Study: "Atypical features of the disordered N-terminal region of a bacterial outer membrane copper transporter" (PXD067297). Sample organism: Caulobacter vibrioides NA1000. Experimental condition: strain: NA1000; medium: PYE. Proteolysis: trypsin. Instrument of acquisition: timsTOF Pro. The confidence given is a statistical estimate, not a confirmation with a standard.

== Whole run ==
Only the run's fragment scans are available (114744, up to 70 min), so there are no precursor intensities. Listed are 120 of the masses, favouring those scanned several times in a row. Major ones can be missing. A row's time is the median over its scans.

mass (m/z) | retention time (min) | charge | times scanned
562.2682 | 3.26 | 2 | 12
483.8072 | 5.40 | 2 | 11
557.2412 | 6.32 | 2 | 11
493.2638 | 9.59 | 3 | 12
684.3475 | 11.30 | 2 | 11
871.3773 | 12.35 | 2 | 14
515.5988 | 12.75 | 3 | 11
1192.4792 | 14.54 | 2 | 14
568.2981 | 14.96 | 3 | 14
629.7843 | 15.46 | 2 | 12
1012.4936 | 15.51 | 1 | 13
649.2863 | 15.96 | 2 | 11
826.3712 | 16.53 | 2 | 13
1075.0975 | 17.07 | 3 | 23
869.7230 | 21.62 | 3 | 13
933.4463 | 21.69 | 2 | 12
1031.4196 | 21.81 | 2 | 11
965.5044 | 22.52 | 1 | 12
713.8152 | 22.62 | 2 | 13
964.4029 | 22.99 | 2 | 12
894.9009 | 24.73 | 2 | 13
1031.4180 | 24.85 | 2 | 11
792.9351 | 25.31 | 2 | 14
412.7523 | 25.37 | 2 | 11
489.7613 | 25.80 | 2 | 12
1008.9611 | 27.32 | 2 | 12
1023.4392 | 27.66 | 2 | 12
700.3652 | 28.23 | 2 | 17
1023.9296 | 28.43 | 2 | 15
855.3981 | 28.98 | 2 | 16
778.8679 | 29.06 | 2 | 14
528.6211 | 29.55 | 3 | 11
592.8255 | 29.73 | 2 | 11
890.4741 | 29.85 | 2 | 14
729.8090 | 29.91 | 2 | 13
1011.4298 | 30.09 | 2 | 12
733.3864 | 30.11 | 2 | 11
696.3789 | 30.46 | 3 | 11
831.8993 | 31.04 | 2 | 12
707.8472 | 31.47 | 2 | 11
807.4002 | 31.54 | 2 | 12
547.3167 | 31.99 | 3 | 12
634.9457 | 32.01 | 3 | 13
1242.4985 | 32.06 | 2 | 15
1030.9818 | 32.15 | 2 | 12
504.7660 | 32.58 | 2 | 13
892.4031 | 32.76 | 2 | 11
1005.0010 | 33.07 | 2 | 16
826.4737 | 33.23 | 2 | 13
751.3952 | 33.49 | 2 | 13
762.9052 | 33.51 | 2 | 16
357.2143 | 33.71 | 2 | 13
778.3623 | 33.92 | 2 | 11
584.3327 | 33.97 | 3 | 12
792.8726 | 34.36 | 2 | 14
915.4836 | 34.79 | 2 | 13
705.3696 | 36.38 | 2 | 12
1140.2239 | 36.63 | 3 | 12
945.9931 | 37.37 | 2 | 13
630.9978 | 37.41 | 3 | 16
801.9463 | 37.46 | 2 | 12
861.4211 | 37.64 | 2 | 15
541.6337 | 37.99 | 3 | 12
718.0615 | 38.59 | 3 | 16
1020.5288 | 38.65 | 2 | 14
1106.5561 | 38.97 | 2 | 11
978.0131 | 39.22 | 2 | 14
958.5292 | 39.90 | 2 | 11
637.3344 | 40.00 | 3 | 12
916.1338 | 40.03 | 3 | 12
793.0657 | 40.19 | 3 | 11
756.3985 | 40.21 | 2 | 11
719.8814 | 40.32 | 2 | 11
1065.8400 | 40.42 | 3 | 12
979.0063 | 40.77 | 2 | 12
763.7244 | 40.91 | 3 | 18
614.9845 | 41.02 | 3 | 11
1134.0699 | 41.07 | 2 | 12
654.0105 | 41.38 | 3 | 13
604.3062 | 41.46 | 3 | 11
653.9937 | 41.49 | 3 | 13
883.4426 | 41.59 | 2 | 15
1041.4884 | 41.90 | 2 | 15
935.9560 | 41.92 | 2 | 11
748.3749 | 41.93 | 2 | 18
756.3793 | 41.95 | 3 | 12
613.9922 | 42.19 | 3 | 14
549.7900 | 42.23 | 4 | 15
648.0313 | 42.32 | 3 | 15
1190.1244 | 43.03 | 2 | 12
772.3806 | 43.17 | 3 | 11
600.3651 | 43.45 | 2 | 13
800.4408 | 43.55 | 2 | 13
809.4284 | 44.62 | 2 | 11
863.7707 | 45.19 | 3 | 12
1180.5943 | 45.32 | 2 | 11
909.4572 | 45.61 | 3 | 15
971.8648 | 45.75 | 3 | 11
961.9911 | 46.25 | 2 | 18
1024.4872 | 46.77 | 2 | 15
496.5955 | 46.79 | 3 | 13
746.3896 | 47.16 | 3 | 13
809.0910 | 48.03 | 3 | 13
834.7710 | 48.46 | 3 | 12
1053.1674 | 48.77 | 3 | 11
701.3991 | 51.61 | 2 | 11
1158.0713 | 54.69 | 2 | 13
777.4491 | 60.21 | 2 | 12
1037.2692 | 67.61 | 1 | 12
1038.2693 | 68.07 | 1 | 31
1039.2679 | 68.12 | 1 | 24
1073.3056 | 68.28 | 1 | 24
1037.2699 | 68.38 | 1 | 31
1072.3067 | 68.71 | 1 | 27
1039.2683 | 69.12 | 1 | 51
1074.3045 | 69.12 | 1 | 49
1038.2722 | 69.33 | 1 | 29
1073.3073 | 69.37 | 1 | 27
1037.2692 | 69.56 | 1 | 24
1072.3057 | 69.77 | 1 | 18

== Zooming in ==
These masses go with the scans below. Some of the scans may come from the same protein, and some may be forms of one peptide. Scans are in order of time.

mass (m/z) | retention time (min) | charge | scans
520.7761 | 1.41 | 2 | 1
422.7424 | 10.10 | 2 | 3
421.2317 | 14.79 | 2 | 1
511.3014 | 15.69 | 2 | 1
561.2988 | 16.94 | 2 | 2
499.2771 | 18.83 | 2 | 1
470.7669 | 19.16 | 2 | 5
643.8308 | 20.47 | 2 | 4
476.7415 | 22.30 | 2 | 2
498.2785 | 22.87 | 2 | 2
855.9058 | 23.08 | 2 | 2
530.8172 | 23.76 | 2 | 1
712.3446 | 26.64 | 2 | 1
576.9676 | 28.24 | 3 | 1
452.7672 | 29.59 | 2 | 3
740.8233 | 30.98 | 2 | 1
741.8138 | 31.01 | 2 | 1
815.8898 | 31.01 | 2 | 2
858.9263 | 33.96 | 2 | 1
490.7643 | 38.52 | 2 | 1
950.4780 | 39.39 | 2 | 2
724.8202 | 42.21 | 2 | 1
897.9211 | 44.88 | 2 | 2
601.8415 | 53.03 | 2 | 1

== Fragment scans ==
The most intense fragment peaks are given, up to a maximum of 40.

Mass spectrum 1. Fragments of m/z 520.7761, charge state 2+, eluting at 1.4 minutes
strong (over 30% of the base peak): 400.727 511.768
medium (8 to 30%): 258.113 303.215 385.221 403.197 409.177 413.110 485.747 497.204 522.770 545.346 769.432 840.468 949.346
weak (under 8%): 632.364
Peak identities:
mz,ion
303.215,y2
385.221,y6²⁺
409.177,b4
511.768,precursor-H2O²⁺
545.346,y4
632.364,y5
769.432,y6
840.468,y7
First choice: EAAHSQ[Deamidated]LKR
Confidence in the match: 95%
Protein: Amino acid permease (CCNA_01242, A0A0H3C7N3)

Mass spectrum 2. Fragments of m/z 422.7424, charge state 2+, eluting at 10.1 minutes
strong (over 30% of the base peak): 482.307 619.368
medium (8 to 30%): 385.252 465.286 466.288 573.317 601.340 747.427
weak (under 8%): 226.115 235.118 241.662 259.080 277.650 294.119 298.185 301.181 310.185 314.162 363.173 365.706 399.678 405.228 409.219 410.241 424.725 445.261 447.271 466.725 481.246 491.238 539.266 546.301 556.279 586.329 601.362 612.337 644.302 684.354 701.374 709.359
Peak identities:
mz,ion
226.115,b2
235.118,int HP
241.662,y4²⁺
310.185,y5²⁺
363.173,b3
365.706,y6-NH3²⁺
385.252,y3
465.286,y4-NH3
482.307,y4
539.266,b5-H2O
619.368,y5
747.427,y6
First choice: PQHPPLR
Confidence in the match: 95%
Protein: Prolyl 4-hydroxylase, alpha subunit (CCNA_02912, A0A0H3CBT9)

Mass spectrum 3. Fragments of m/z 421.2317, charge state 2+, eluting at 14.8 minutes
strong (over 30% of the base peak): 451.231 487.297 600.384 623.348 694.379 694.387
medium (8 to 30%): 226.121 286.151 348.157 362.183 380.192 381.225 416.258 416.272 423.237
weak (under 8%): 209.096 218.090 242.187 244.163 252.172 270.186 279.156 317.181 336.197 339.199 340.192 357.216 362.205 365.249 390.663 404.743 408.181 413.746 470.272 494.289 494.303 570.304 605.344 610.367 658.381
Peak identities:
mz,ion
244.163,y2
348.157,b3
362.183,int EIH-H2O
380.192,int EIH
381.225,y3
451.231,int AEIH
494.303,y4
605.344,y5-H2O
623.348,y5
694.387,y6
First choice: FAEIHPK
Confidence in the match: 98%
Protein: Amino acid permease (CCNA_01242, A0A0H3C7N3)

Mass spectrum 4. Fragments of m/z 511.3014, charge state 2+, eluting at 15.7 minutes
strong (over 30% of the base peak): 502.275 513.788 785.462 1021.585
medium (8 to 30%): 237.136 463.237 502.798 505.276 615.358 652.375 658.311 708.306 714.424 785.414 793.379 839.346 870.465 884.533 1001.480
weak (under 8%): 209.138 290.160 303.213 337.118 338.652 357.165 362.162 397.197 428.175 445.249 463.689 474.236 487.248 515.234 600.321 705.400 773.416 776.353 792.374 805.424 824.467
Peak identities:
mz,ion
209.138,a2
237.136,b2
290.160,b3-H2O
445.249,y5
502.275,y6
615.358,y7
705.400,b8
714.424,y8
785.462,y9
884.533,y10
1021.585,precursor
First choice: HVAVIGAGAAR
Confidence in the match: 99%
Protein: LysR-family transcriptional regulator (CCNA_02227, A0A0H3CBI5)

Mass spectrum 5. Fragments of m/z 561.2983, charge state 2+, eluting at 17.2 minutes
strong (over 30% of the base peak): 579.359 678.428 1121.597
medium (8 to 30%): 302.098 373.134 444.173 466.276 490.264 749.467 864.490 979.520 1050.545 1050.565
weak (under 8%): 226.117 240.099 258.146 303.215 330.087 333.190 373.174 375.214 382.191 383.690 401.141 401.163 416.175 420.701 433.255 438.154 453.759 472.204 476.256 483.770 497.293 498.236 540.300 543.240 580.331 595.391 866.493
Peak identities:
mz,ion
240.099,b3-H2O
302.098,int ADD
303.215,y2
373.134,b4
416.175,a5
444.173,b5
466.276,y3
490.264,y8²⁺
543.240,b6
579.359,y4
678.428,y5
749.467,y6
864.490,y7
979.520,y8
1050.565,y9
1121.597,precursor
First choice: AADDAVLYKR
Confidence in the match: 99%
Protein: Glutamine synthetase (glnA3, A0A0H3CCN7)

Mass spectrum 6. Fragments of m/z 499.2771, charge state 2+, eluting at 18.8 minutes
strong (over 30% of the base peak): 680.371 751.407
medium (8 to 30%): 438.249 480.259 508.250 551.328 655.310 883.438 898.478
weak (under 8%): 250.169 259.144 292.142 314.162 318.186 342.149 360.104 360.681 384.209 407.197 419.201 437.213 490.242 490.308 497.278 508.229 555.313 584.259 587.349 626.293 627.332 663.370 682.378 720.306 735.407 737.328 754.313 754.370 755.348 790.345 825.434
Peak identities:
mz,ion
292.142,int H[Carbamidomethyl]P
318.186,b3
419.201,int EIH[Carbamidomethyl]-H2O
437.213,int EIH[Carbamidomethyl]
438.249,y3
508.250,int AEIH[Carbamidomethyl]
551.328,y4
680.371,y5
751.407,y6
898.478,y7
First choice: VFAEIH[Carbamidomethyl]PK
Confidence in the match: 65%
Could also be: VFAEIHPK[Carbamidomethyl] (10%)
These differ only in where the modification sits.
Protein: Amino acid permease (CCNA_01242, A0A0H3C7N3), if the peptide is right

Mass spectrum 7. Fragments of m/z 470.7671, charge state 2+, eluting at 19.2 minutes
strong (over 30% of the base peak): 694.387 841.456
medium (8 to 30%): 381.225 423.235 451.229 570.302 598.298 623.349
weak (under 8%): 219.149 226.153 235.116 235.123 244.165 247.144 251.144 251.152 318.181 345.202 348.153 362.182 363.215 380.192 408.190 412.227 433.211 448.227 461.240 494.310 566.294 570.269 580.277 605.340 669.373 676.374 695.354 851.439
Relative to scan 3, this peptide measures about 99.07 Da heavier. Shared peaks include that scan's y2, y3, y4, y5 and y6.
Peak identities:
mz,ion
219.149,a2
226.153,y2-H2O
244.165,y2
247.144,b2
251.152,int IH
318.181,b3
348.153,int FAE
362.182,int EIH-H2O
363.215,y3-H2O
380.192,int EIH
381.225,y3
412.227,y7-H2O²⁺
451.229,int AEIH
461.240,int FAEI
494.310,y4
605.340,y5-H2O
623.349,y5
676.374,y6-H2O
694.387,y6
841.456,y7
First choice: VFAEIHPK
Confidence in the match: 99%
Protein: Amino acid permease (CCNA_01242, A0A0H3C7N3)

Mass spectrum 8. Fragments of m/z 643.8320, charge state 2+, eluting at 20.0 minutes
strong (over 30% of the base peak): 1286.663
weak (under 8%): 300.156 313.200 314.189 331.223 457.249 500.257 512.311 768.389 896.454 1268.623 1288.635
Peak identities:
mz,ion
300.156,b3
314.189,y2-NH3
331.223,y2
500.257,y4-NH3
512.311,b5
1286.663,precursor
First choice: VEALVEEADRR
Confidence in the match: 90%
Protein: citrate synthase (unknown stereospecificity) (CCNA_03758, A0A0H3CD20)

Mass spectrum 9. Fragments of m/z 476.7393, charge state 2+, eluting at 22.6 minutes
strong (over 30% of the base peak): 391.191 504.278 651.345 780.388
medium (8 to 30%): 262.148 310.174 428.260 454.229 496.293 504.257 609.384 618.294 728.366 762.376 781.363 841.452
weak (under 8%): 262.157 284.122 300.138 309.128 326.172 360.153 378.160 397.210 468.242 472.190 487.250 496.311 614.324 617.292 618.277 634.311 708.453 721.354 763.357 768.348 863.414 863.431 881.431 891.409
Peak identities:
mz,ion
262.148,y2
284.122,b3-H2O
326.172,y5²⁺
391.191,y3
487.250,y4-NH3
504.278,y4
634.311,y5-NH3
651.345,y5
762.376,y6-H2O
763.357,y6-NH3
780.388,y6
863.431,y7-H2O
881.431,y7
First choice: ATEFLESR
Confidence in the match: 99%
Protein: Prolyl 4-hydroxylase, alpha subunit (CCNA_02912, A0A0H3CBT9)

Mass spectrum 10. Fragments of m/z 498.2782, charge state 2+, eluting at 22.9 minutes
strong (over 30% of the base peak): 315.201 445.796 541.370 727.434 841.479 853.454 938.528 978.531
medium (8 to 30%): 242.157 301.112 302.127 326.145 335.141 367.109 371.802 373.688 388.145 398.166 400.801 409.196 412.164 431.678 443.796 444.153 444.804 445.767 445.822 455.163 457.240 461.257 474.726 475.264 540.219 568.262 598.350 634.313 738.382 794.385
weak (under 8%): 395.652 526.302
Peak identities:
mz,ion
301.112,int NGE
315.201,y3
326.145,b4
398.166,int PNGE
461.257,y9-NH3²⁺
541.370,y5
727.434,y7
841.479,y8
938.528,y9
First choice: GPNGELLPAK
Confidence in the match: 99%
Protein: Glutamine synthetase (glnA3, A0A0H3CCN7)

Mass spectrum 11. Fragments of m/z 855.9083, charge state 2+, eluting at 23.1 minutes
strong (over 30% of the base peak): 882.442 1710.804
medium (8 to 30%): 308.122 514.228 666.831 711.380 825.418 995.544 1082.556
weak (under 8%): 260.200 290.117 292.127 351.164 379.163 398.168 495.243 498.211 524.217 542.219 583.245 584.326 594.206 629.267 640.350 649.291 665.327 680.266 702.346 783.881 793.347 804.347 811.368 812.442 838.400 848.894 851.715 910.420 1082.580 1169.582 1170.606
Peak identities:
mz,ion
260.200,y2
290.117,b3-H2O
292.127,int GYA
308.122,b3
351.164,a4
379.163,b4
398.168,int YAY
514.228,a5
524.217,b5-H2O
542.219,b5
629.267,b6
640.350,y6
666.831,y13²⁺
702.346,y14²⁺
711.380,y7
783.881,y15²⁺
811.368,b8-H2O
825.418,y8
882.442,y9
995.544,y10
1082.556,y11
1169.582,y12
1710.804,precursor
First choice: SGYAYSSIGNAGEGHIK
Confidence in the match: 99%
Protein: TonB-dependent receptor (CCNA_01047, A0A0H3C715)

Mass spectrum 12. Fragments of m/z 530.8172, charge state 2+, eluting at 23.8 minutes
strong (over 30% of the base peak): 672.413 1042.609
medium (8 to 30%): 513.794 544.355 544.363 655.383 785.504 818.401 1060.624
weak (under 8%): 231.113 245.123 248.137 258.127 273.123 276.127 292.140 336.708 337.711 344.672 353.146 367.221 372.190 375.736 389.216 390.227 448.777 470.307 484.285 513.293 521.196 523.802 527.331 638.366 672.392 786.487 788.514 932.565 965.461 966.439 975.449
Peak identities:
mz,ion
248.137,a2
258.127,b2-H2O
336.708,y6²⁺
372.190,b3-NH3
389.216,b3
470.307,y4-NH3
527.331,y5-NH3
544.355,y5
655.383,y6-NH3
672.413,y6
785.504,y7
932.565,y8
1060.624,precursor
First choice: QFLQGALKR
Confidence in the match: 99%
Protein: Prolyl 4-hydroxylase, alpha subunit (CCNA_02912, A0A0H3CBT9)

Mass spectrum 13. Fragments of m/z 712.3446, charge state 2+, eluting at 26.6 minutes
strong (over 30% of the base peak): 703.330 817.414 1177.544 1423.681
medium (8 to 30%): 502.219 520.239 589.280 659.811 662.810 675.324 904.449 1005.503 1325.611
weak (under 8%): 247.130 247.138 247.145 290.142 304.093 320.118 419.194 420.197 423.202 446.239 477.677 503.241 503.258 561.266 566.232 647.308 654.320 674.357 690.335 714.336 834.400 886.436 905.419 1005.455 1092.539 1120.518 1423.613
Peak identities:
mz,ion
247.145,b2
290.142,y2
419.194,b4
446.239,y4
503.258,y5
520.239,b5
589.280,y12²⁺
662.810,y13²⁺
703.330,precursor-H2O²⁺
817.414,y8
834.400,b8
886.436,y9-H2O
904.449,y9
1005.503,y10
1120.518,y11
1177.544,y12
1423.681,precursor
First choice: VFGDTSLNSGGVDR
Confidence in the match: 99%
Protein: TonB-dependent receptor (CCNA_01047, A0A0H3C715)

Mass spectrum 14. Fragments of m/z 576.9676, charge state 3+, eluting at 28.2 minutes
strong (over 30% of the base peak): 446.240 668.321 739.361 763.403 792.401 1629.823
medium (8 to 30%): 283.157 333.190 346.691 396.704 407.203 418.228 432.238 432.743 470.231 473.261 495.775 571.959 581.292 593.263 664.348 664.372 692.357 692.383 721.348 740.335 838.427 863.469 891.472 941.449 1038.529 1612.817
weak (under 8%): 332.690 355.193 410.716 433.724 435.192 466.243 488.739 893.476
Peak identities:
mz,ion
346.691,b7²⁺
407.203,int PTAH
410.716,y8-H2O²⁺
418.228,y4
446.240,b9²⁺
495.775,b10²⁺
581.292,y5
664.372,a7
668.321,y6
692.383,b7
721.348,y7-H2O
739.361,y7
763.403,b8
838.427,y8
863.469,a9
891.472,b9
1612.817,y16-NH3
1629.823,y16
First choice: VPTAHSVAQVASYAEAK
Confidence in the match: 99%
Protein: Prolyl 4-hydroxylase, alpha subunit (CCNA_02912, A0A0H3CBT9)

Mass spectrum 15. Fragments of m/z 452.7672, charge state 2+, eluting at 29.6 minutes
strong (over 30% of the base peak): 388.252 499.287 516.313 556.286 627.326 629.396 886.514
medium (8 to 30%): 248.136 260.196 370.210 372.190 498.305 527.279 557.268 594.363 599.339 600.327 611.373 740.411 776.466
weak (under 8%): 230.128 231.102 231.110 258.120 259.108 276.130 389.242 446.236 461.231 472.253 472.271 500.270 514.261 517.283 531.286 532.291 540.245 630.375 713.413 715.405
Compared with scan 12, the neutral mass is about 156.10 Da lighter. Moved by the same mass: scan 12's y5 to 388.252 (y4 here), y6 to 516.313 (y5 here), y7 to 629.396 (y6 here), y8 to 776.466 (y7 here).
Peak identities:
mz,ion
248.136,a2
258.120,b2-H2O
259.108,b2-NH3
260.196,y2
276.130,b2
370.210,int LQGA
372.190,b3-NH3
388.252,y4
446.236,int FLQG
499.287,y5-NH3
516.313,y5
517.283,b4
556.286,b5-H2O
557.268,b5-NH3
627.326,b6-H2O
629.396,y6
740.411,b7-H2O
776.466,y7
First choice: QFLQGALK
Confidence in the match: 99%
Protein: Prolyl 4-hydroxylase, alpha subunit (CCNA_02912, A0A0H3CBT9)

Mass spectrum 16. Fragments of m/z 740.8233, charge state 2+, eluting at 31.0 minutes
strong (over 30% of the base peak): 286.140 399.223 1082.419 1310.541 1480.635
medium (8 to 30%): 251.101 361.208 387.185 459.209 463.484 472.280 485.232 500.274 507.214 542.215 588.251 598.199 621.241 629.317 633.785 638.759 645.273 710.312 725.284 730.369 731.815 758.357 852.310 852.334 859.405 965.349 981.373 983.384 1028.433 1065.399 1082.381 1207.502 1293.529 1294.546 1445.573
Peak identities:
mz,ion
286.140,b3
399.223,b4
459.209,int DITE
472.280,a5
485.232,y5
500.274,b5
629.317,b6
731.815,precursor-H2O²⁺
758.357,b7
852.334,y8
859.405,b8
981.373,y9
1065.399,y10-NH3
1082.419,y10
1207.502,b11
1293.529,y12-NH3
1294.546,b12
1310.541,y12
1480.635,precursor
First choice: GIDITEETDPNSPA with a sodium ion in place of a proton (+21.982 Da) (unlocalised)
Confidence in the match: 90%
Protein: Amino acid permease (CCNA_01242, A0A0H3C7N3)

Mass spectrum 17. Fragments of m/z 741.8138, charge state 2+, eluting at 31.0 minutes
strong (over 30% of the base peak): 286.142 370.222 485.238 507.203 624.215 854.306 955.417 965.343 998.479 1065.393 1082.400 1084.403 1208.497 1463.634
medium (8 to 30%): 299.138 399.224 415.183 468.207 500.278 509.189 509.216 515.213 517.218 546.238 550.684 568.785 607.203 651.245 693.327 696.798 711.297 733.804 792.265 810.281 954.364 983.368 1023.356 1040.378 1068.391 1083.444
Peak identities:
mz,ion
286.142,b3
299.138,int PNS
399.224,b4
468.207,y5-NH3
485.238,y5
500.278,b5
607.203,y6-NH3
624.215,y6
854.306,y8
965.343,y9-H2O
983.368,y9
1084.403,y10
First choice: GIDITEETDPNSPA plus an aluminium ion in place of three protons (+23.958 Da), site not determined
Confidence in the match: 40%
Protein: Amino acid permease (CCNA_01242, A0A0H3C7N3), if the peptide is right

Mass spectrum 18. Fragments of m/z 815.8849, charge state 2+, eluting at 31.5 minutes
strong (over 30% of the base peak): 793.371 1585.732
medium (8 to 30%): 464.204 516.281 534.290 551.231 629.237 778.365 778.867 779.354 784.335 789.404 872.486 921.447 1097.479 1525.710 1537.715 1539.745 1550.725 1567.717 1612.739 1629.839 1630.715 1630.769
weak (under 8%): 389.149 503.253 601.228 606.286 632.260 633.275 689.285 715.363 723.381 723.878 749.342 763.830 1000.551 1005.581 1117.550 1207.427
Peak identities:
mz,ion
464.204,y5
516.281,b5-H2O
534.290,b5
551.231,y6
789.404,b8
1097.479,y12
1525.710,b16
First choice: YIGTVPSAAGYSPSSSS
Confidence in the match: 90%
Protein: citrate synthase (unknown stereospecificity) (CCNA_03758, A0A0H3CD20)

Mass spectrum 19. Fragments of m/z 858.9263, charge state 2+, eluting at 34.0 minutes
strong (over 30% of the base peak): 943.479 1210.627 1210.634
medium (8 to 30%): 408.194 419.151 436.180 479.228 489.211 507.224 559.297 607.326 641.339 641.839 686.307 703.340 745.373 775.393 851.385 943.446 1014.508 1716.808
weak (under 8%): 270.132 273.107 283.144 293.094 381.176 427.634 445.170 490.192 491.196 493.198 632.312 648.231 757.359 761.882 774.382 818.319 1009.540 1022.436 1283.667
Peak identities:
mz,ion
419.151,b4-NH3
436.180,b4
479.228,a5
489.211,b5-H2O
490.192,b5-NH3
507.224,b5
559.297,y5
641.339,y12²⁺
686.307,b7-NH3
703.340,b7
745.373,y6
757.359,b8-NH3
774.382,b8
943.479,y8
1014.508,y9
1210.634,y11
First choice: ANSYAPVAPTWGVNNR
Confidence in the match: 90%
Protein: Glutamine synthetase (glnA3, A0A0H3CCN7)

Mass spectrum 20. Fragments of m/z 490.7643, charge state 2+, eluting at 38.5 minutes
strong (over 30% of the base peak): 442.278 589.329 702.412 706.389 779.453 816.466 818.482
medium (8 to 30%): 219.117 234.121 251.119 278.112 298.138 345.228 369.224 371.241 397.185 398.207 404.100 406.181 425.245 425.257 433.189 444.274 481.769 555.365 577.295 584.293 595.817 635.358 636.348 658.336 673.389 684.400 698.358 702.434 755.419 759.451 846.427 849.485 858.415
Peak identities:
mz,ion
251.119,a2
425.245,y7²⁺
481.769,precursor-H2O²⁺
589.329,y5
684.400,y6-H2O
702.412,y6
849.485,y7
First choice: MFLTLAER
Confidence in the match: 60%
Protein: citrate synthase (unknown stereospecificity) (CCNA_03758, A0A0H3CD20), if the peptide is right

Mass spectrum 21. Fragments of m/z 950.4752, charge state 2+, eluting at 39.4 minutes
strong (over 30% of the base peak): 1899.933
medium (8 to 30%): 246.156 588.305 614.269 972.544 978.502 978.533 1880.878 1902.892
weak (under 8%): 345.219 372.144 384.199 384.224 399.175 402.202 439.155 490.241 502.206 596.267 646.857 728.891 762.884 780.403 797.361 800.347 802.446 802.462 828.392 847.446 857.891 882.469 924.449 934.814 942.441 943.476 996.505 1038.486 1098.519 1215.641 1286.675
Peak identities:
mz,ion
246.156,y2
345.219,y3
588.305,y5
596.267,b7-H2O
614.269,b7
728.891,y14²⁺
800.347,b9
802.446,y7
972.544,y9
1098.519,b12
1215.641,y11
1286.675,y12
1899.933,precursor
First choice: GEDAAGLADQGLTLENVAR
Confidence in the match: 99%
Protein: citrate synthase (unknown stereospecificity) (CCNA_03758, A0A0H3CD20)

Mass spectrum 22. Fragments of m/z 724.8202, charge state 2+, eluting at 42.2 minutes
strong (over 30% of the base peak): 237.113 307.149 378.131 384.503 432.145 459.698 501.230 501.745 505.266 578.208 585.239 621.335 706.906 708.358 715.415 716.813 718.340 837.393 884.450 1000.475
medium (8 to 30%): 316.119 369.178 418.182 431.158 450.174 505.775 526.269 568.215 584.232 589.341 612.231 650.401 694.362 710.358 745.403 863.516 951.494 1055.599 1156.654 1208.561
Peak identities:
mz,ion
431.158,b4-H2O
584.232,a5
612.231,b5
621.335,y5
708.358,y6
1000.475,y8
First choice: ADFDYESELFGR
Confidence in the match: 90%
Protein: TonB-dependent receptor (CCNA_01047, A0A0H3C715)

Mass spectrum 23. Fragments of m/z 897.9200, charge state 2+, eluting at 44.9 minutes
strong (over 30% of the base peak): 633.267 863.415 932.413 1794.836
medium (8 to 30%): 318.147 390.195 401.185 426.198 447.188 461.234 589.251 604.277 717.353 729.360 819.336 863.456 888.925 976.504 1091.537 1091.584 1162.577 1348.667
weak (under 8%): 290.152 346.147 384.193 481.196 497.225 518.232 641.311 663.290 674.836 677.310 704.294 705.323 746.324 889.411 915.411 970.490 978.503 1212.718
Peak identities:
mz,ion
290.152,a3
318.147,b3
390.195,y4
447.188,b4
461.234,y5
633.267,b5
674.836,y13²⁺
704.294,b6
819.336,b7
863.415,y9
888.925,precursor-H2O²⁺
889.411,precursor-NH3²⁺
932.413,b8
976.504,y10
1091.537,y11
1162.577,y12
1348.667,y13
1794.836,precursor
First choice: M[Oxidation]GLEWADIPYAAAEGGK
Confidence in the match: 99%
Protein: Amino acid permease (CCNA_01242, A0A0H3C7N3)

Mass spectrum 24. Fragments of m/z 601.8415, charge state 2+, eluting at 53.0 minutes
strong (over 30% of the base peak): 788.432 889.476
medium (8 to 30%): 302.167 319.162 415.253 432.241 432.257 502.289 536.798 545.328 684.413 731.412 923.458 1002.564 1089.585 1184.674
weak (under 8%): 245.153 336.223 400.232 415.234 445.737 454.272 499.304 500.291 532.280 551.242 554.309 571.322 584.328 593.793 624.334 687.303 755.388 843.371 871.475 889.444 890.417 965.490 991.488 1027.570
Peak identities:
mz,ion
319.162,y3
415.253,b4
432.241,y4
454.272,b5-H2O
536.798,y10-NH3²⁺
545.328,y5
731.412,y6
788.432,y7
871.475,y8-H2O
889.476,y8
1002.564,y9
1089.585,y10
First choice: LSLTGWLLGDK
Confidence in the match: 99%
Protein: Prolyl 4-hydroxylase, alpha subunit (CCNA_02912, A0A0H3CBT9)

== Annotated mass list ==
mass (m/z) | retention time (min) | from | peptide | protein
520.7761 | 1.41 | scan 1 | EAAHSQ[Deamidated]LKR | Amino acid permease (A0A0H3C7N3)
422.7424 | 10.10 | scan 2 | PQHPPLR | Prolyl 4-hydroxylase, alpha subunit (A0A0H3CBT9)
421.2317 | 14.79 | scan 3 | FAEIHPK | Amino acid permease (A0A0H3C7N3)
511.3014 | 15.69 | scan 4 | HVAVIGAGAAR | LysR-family transcriptional regulator (A0A0H3CBI5)
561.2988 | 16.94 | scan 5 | AADDAVLYKR | glnA3
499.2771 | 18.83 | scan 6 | VFAEIH[Carbamidomethyl]PK (uncertain) | Amino acid permease (A0A0H3C7N3), if the peptide is right
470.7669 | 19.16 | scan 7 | VFAEIHPK | Amino acid permease (A0A0H3C7N3)
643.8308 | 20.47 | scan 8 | VEALVEEADRR | citrate synthase (unknown stereospecificity) (A0A0H3CD20)
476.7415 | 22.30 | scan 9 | ATEFLESR | Prolyl 4-hydroxylase, alpha subunit (A0A0H3CBT9)
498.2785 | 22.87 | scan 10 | GPNGELLPAK | glnA3
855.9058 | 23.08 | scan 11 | SGYAYSSIGNAGEGHIK | TonB-dependent receptor (A0A0H3C715)
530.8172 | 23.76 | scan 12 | QFLQGALKR | Prolyl 4-hydroxylase, alpha subunit (A0A0H3CBT9)
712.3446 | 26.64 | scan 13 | VFGDTSLNSGGVDR | TonB-dependent receptor (A0A0H3C715)
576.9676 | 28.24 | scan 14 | VPTAHSVAQVASYAEAK | Prolyl 4-hydroxylase, alpha subunit (A0A0H3CBT9)
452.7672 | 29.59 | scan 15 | QFLQGALK | Prolyl 4-hydroxylase, alpha subunit (A0A0H3CBT9)
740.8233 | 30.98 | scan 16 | GIDITEETDPNSPA and a sodium ion in place of a proton (+21.982 Da), position not fixed by the fragments | Amino acid permease (A0A0H3C7N3)
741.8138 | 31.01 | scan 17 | GIDITEETDPNSPA and an aluminium ion in place of three protons (+23.958 Da), position not fixed by the fragments (only a guess) | Amino acid permease (A0A0H3C7N3), if the peptide is right
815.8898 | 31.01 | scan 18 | YIGTVPSAAGYSPSSSS | citrate synthase (unknown stereospecificity) (A0A0H3CD20)
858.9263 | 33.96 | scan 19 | ANSYAPVAPTWGVNNR | glnA3
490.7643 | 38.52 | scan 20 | MFLTLAER (uncertain) | citrate synthase (unknown stereospecificity) (A0A0H3CD20), if the peptide is right
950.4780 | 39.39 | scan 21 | GEDAAGLADQGLTLENVAR | citrate synthase (unknown stereospecificity) (A0A0H3CD20)
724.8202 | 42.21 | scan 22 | ADFDYESELFGR | TonB-dependent receptor (A0A0H3C715)
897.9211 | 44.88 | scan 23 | M[Oxidation]GLEWADIPYAAAEGGK | Amino acid permease (A0A0H3C7N3)
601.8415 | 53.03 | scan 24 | LSLTGWLLGDK | Prolyl 4-hydroxylase, alpha subunit (A0A0H3CBT9)

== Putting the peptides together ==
- Scans 1, 3, 7, 16 and 23: 5 peptides of Amino acid permease (CCNA_01242, A0A0H3C7N3). These scans cover residues 18-26, 326-342, 385-392 and 518-531 of its 531 residues. Scans 6 and 17 may belong here too.
- Scans 2, 9, 12, 14, 15 and 24: 6 peptides of Prolyl 4-hydroxylase, alpha subunit (CCNA_02912, A0A0H3CBT9). These scans cover residues 2-8, 80-88, 117-124, 212-228 and 230-240 of its 243 residues.
- Scans 5, 10 and 19: 3 peptides of Glutamine synthetase (glnA3, A0A0H3CCN7). These scans cover residues 155-164, 229-238 and 322-337 of its 460 residues.
- Scans 8, 18 and 21: 3 peptides of citrate synthase (unknown stereospecificity) (CCNA_03758, A0A0H3CD20). These scans cover residues 93-111, 255-265 and 376-392 of its 392 residues. Scan 20 may belong here too.
- Scans 11, 13 and 22: 3 peptides of TonB-dependent receptor (CCNA_01047, A0A0H3C715). These scans cover residues 453-464 and 704-734 of its 903 residues.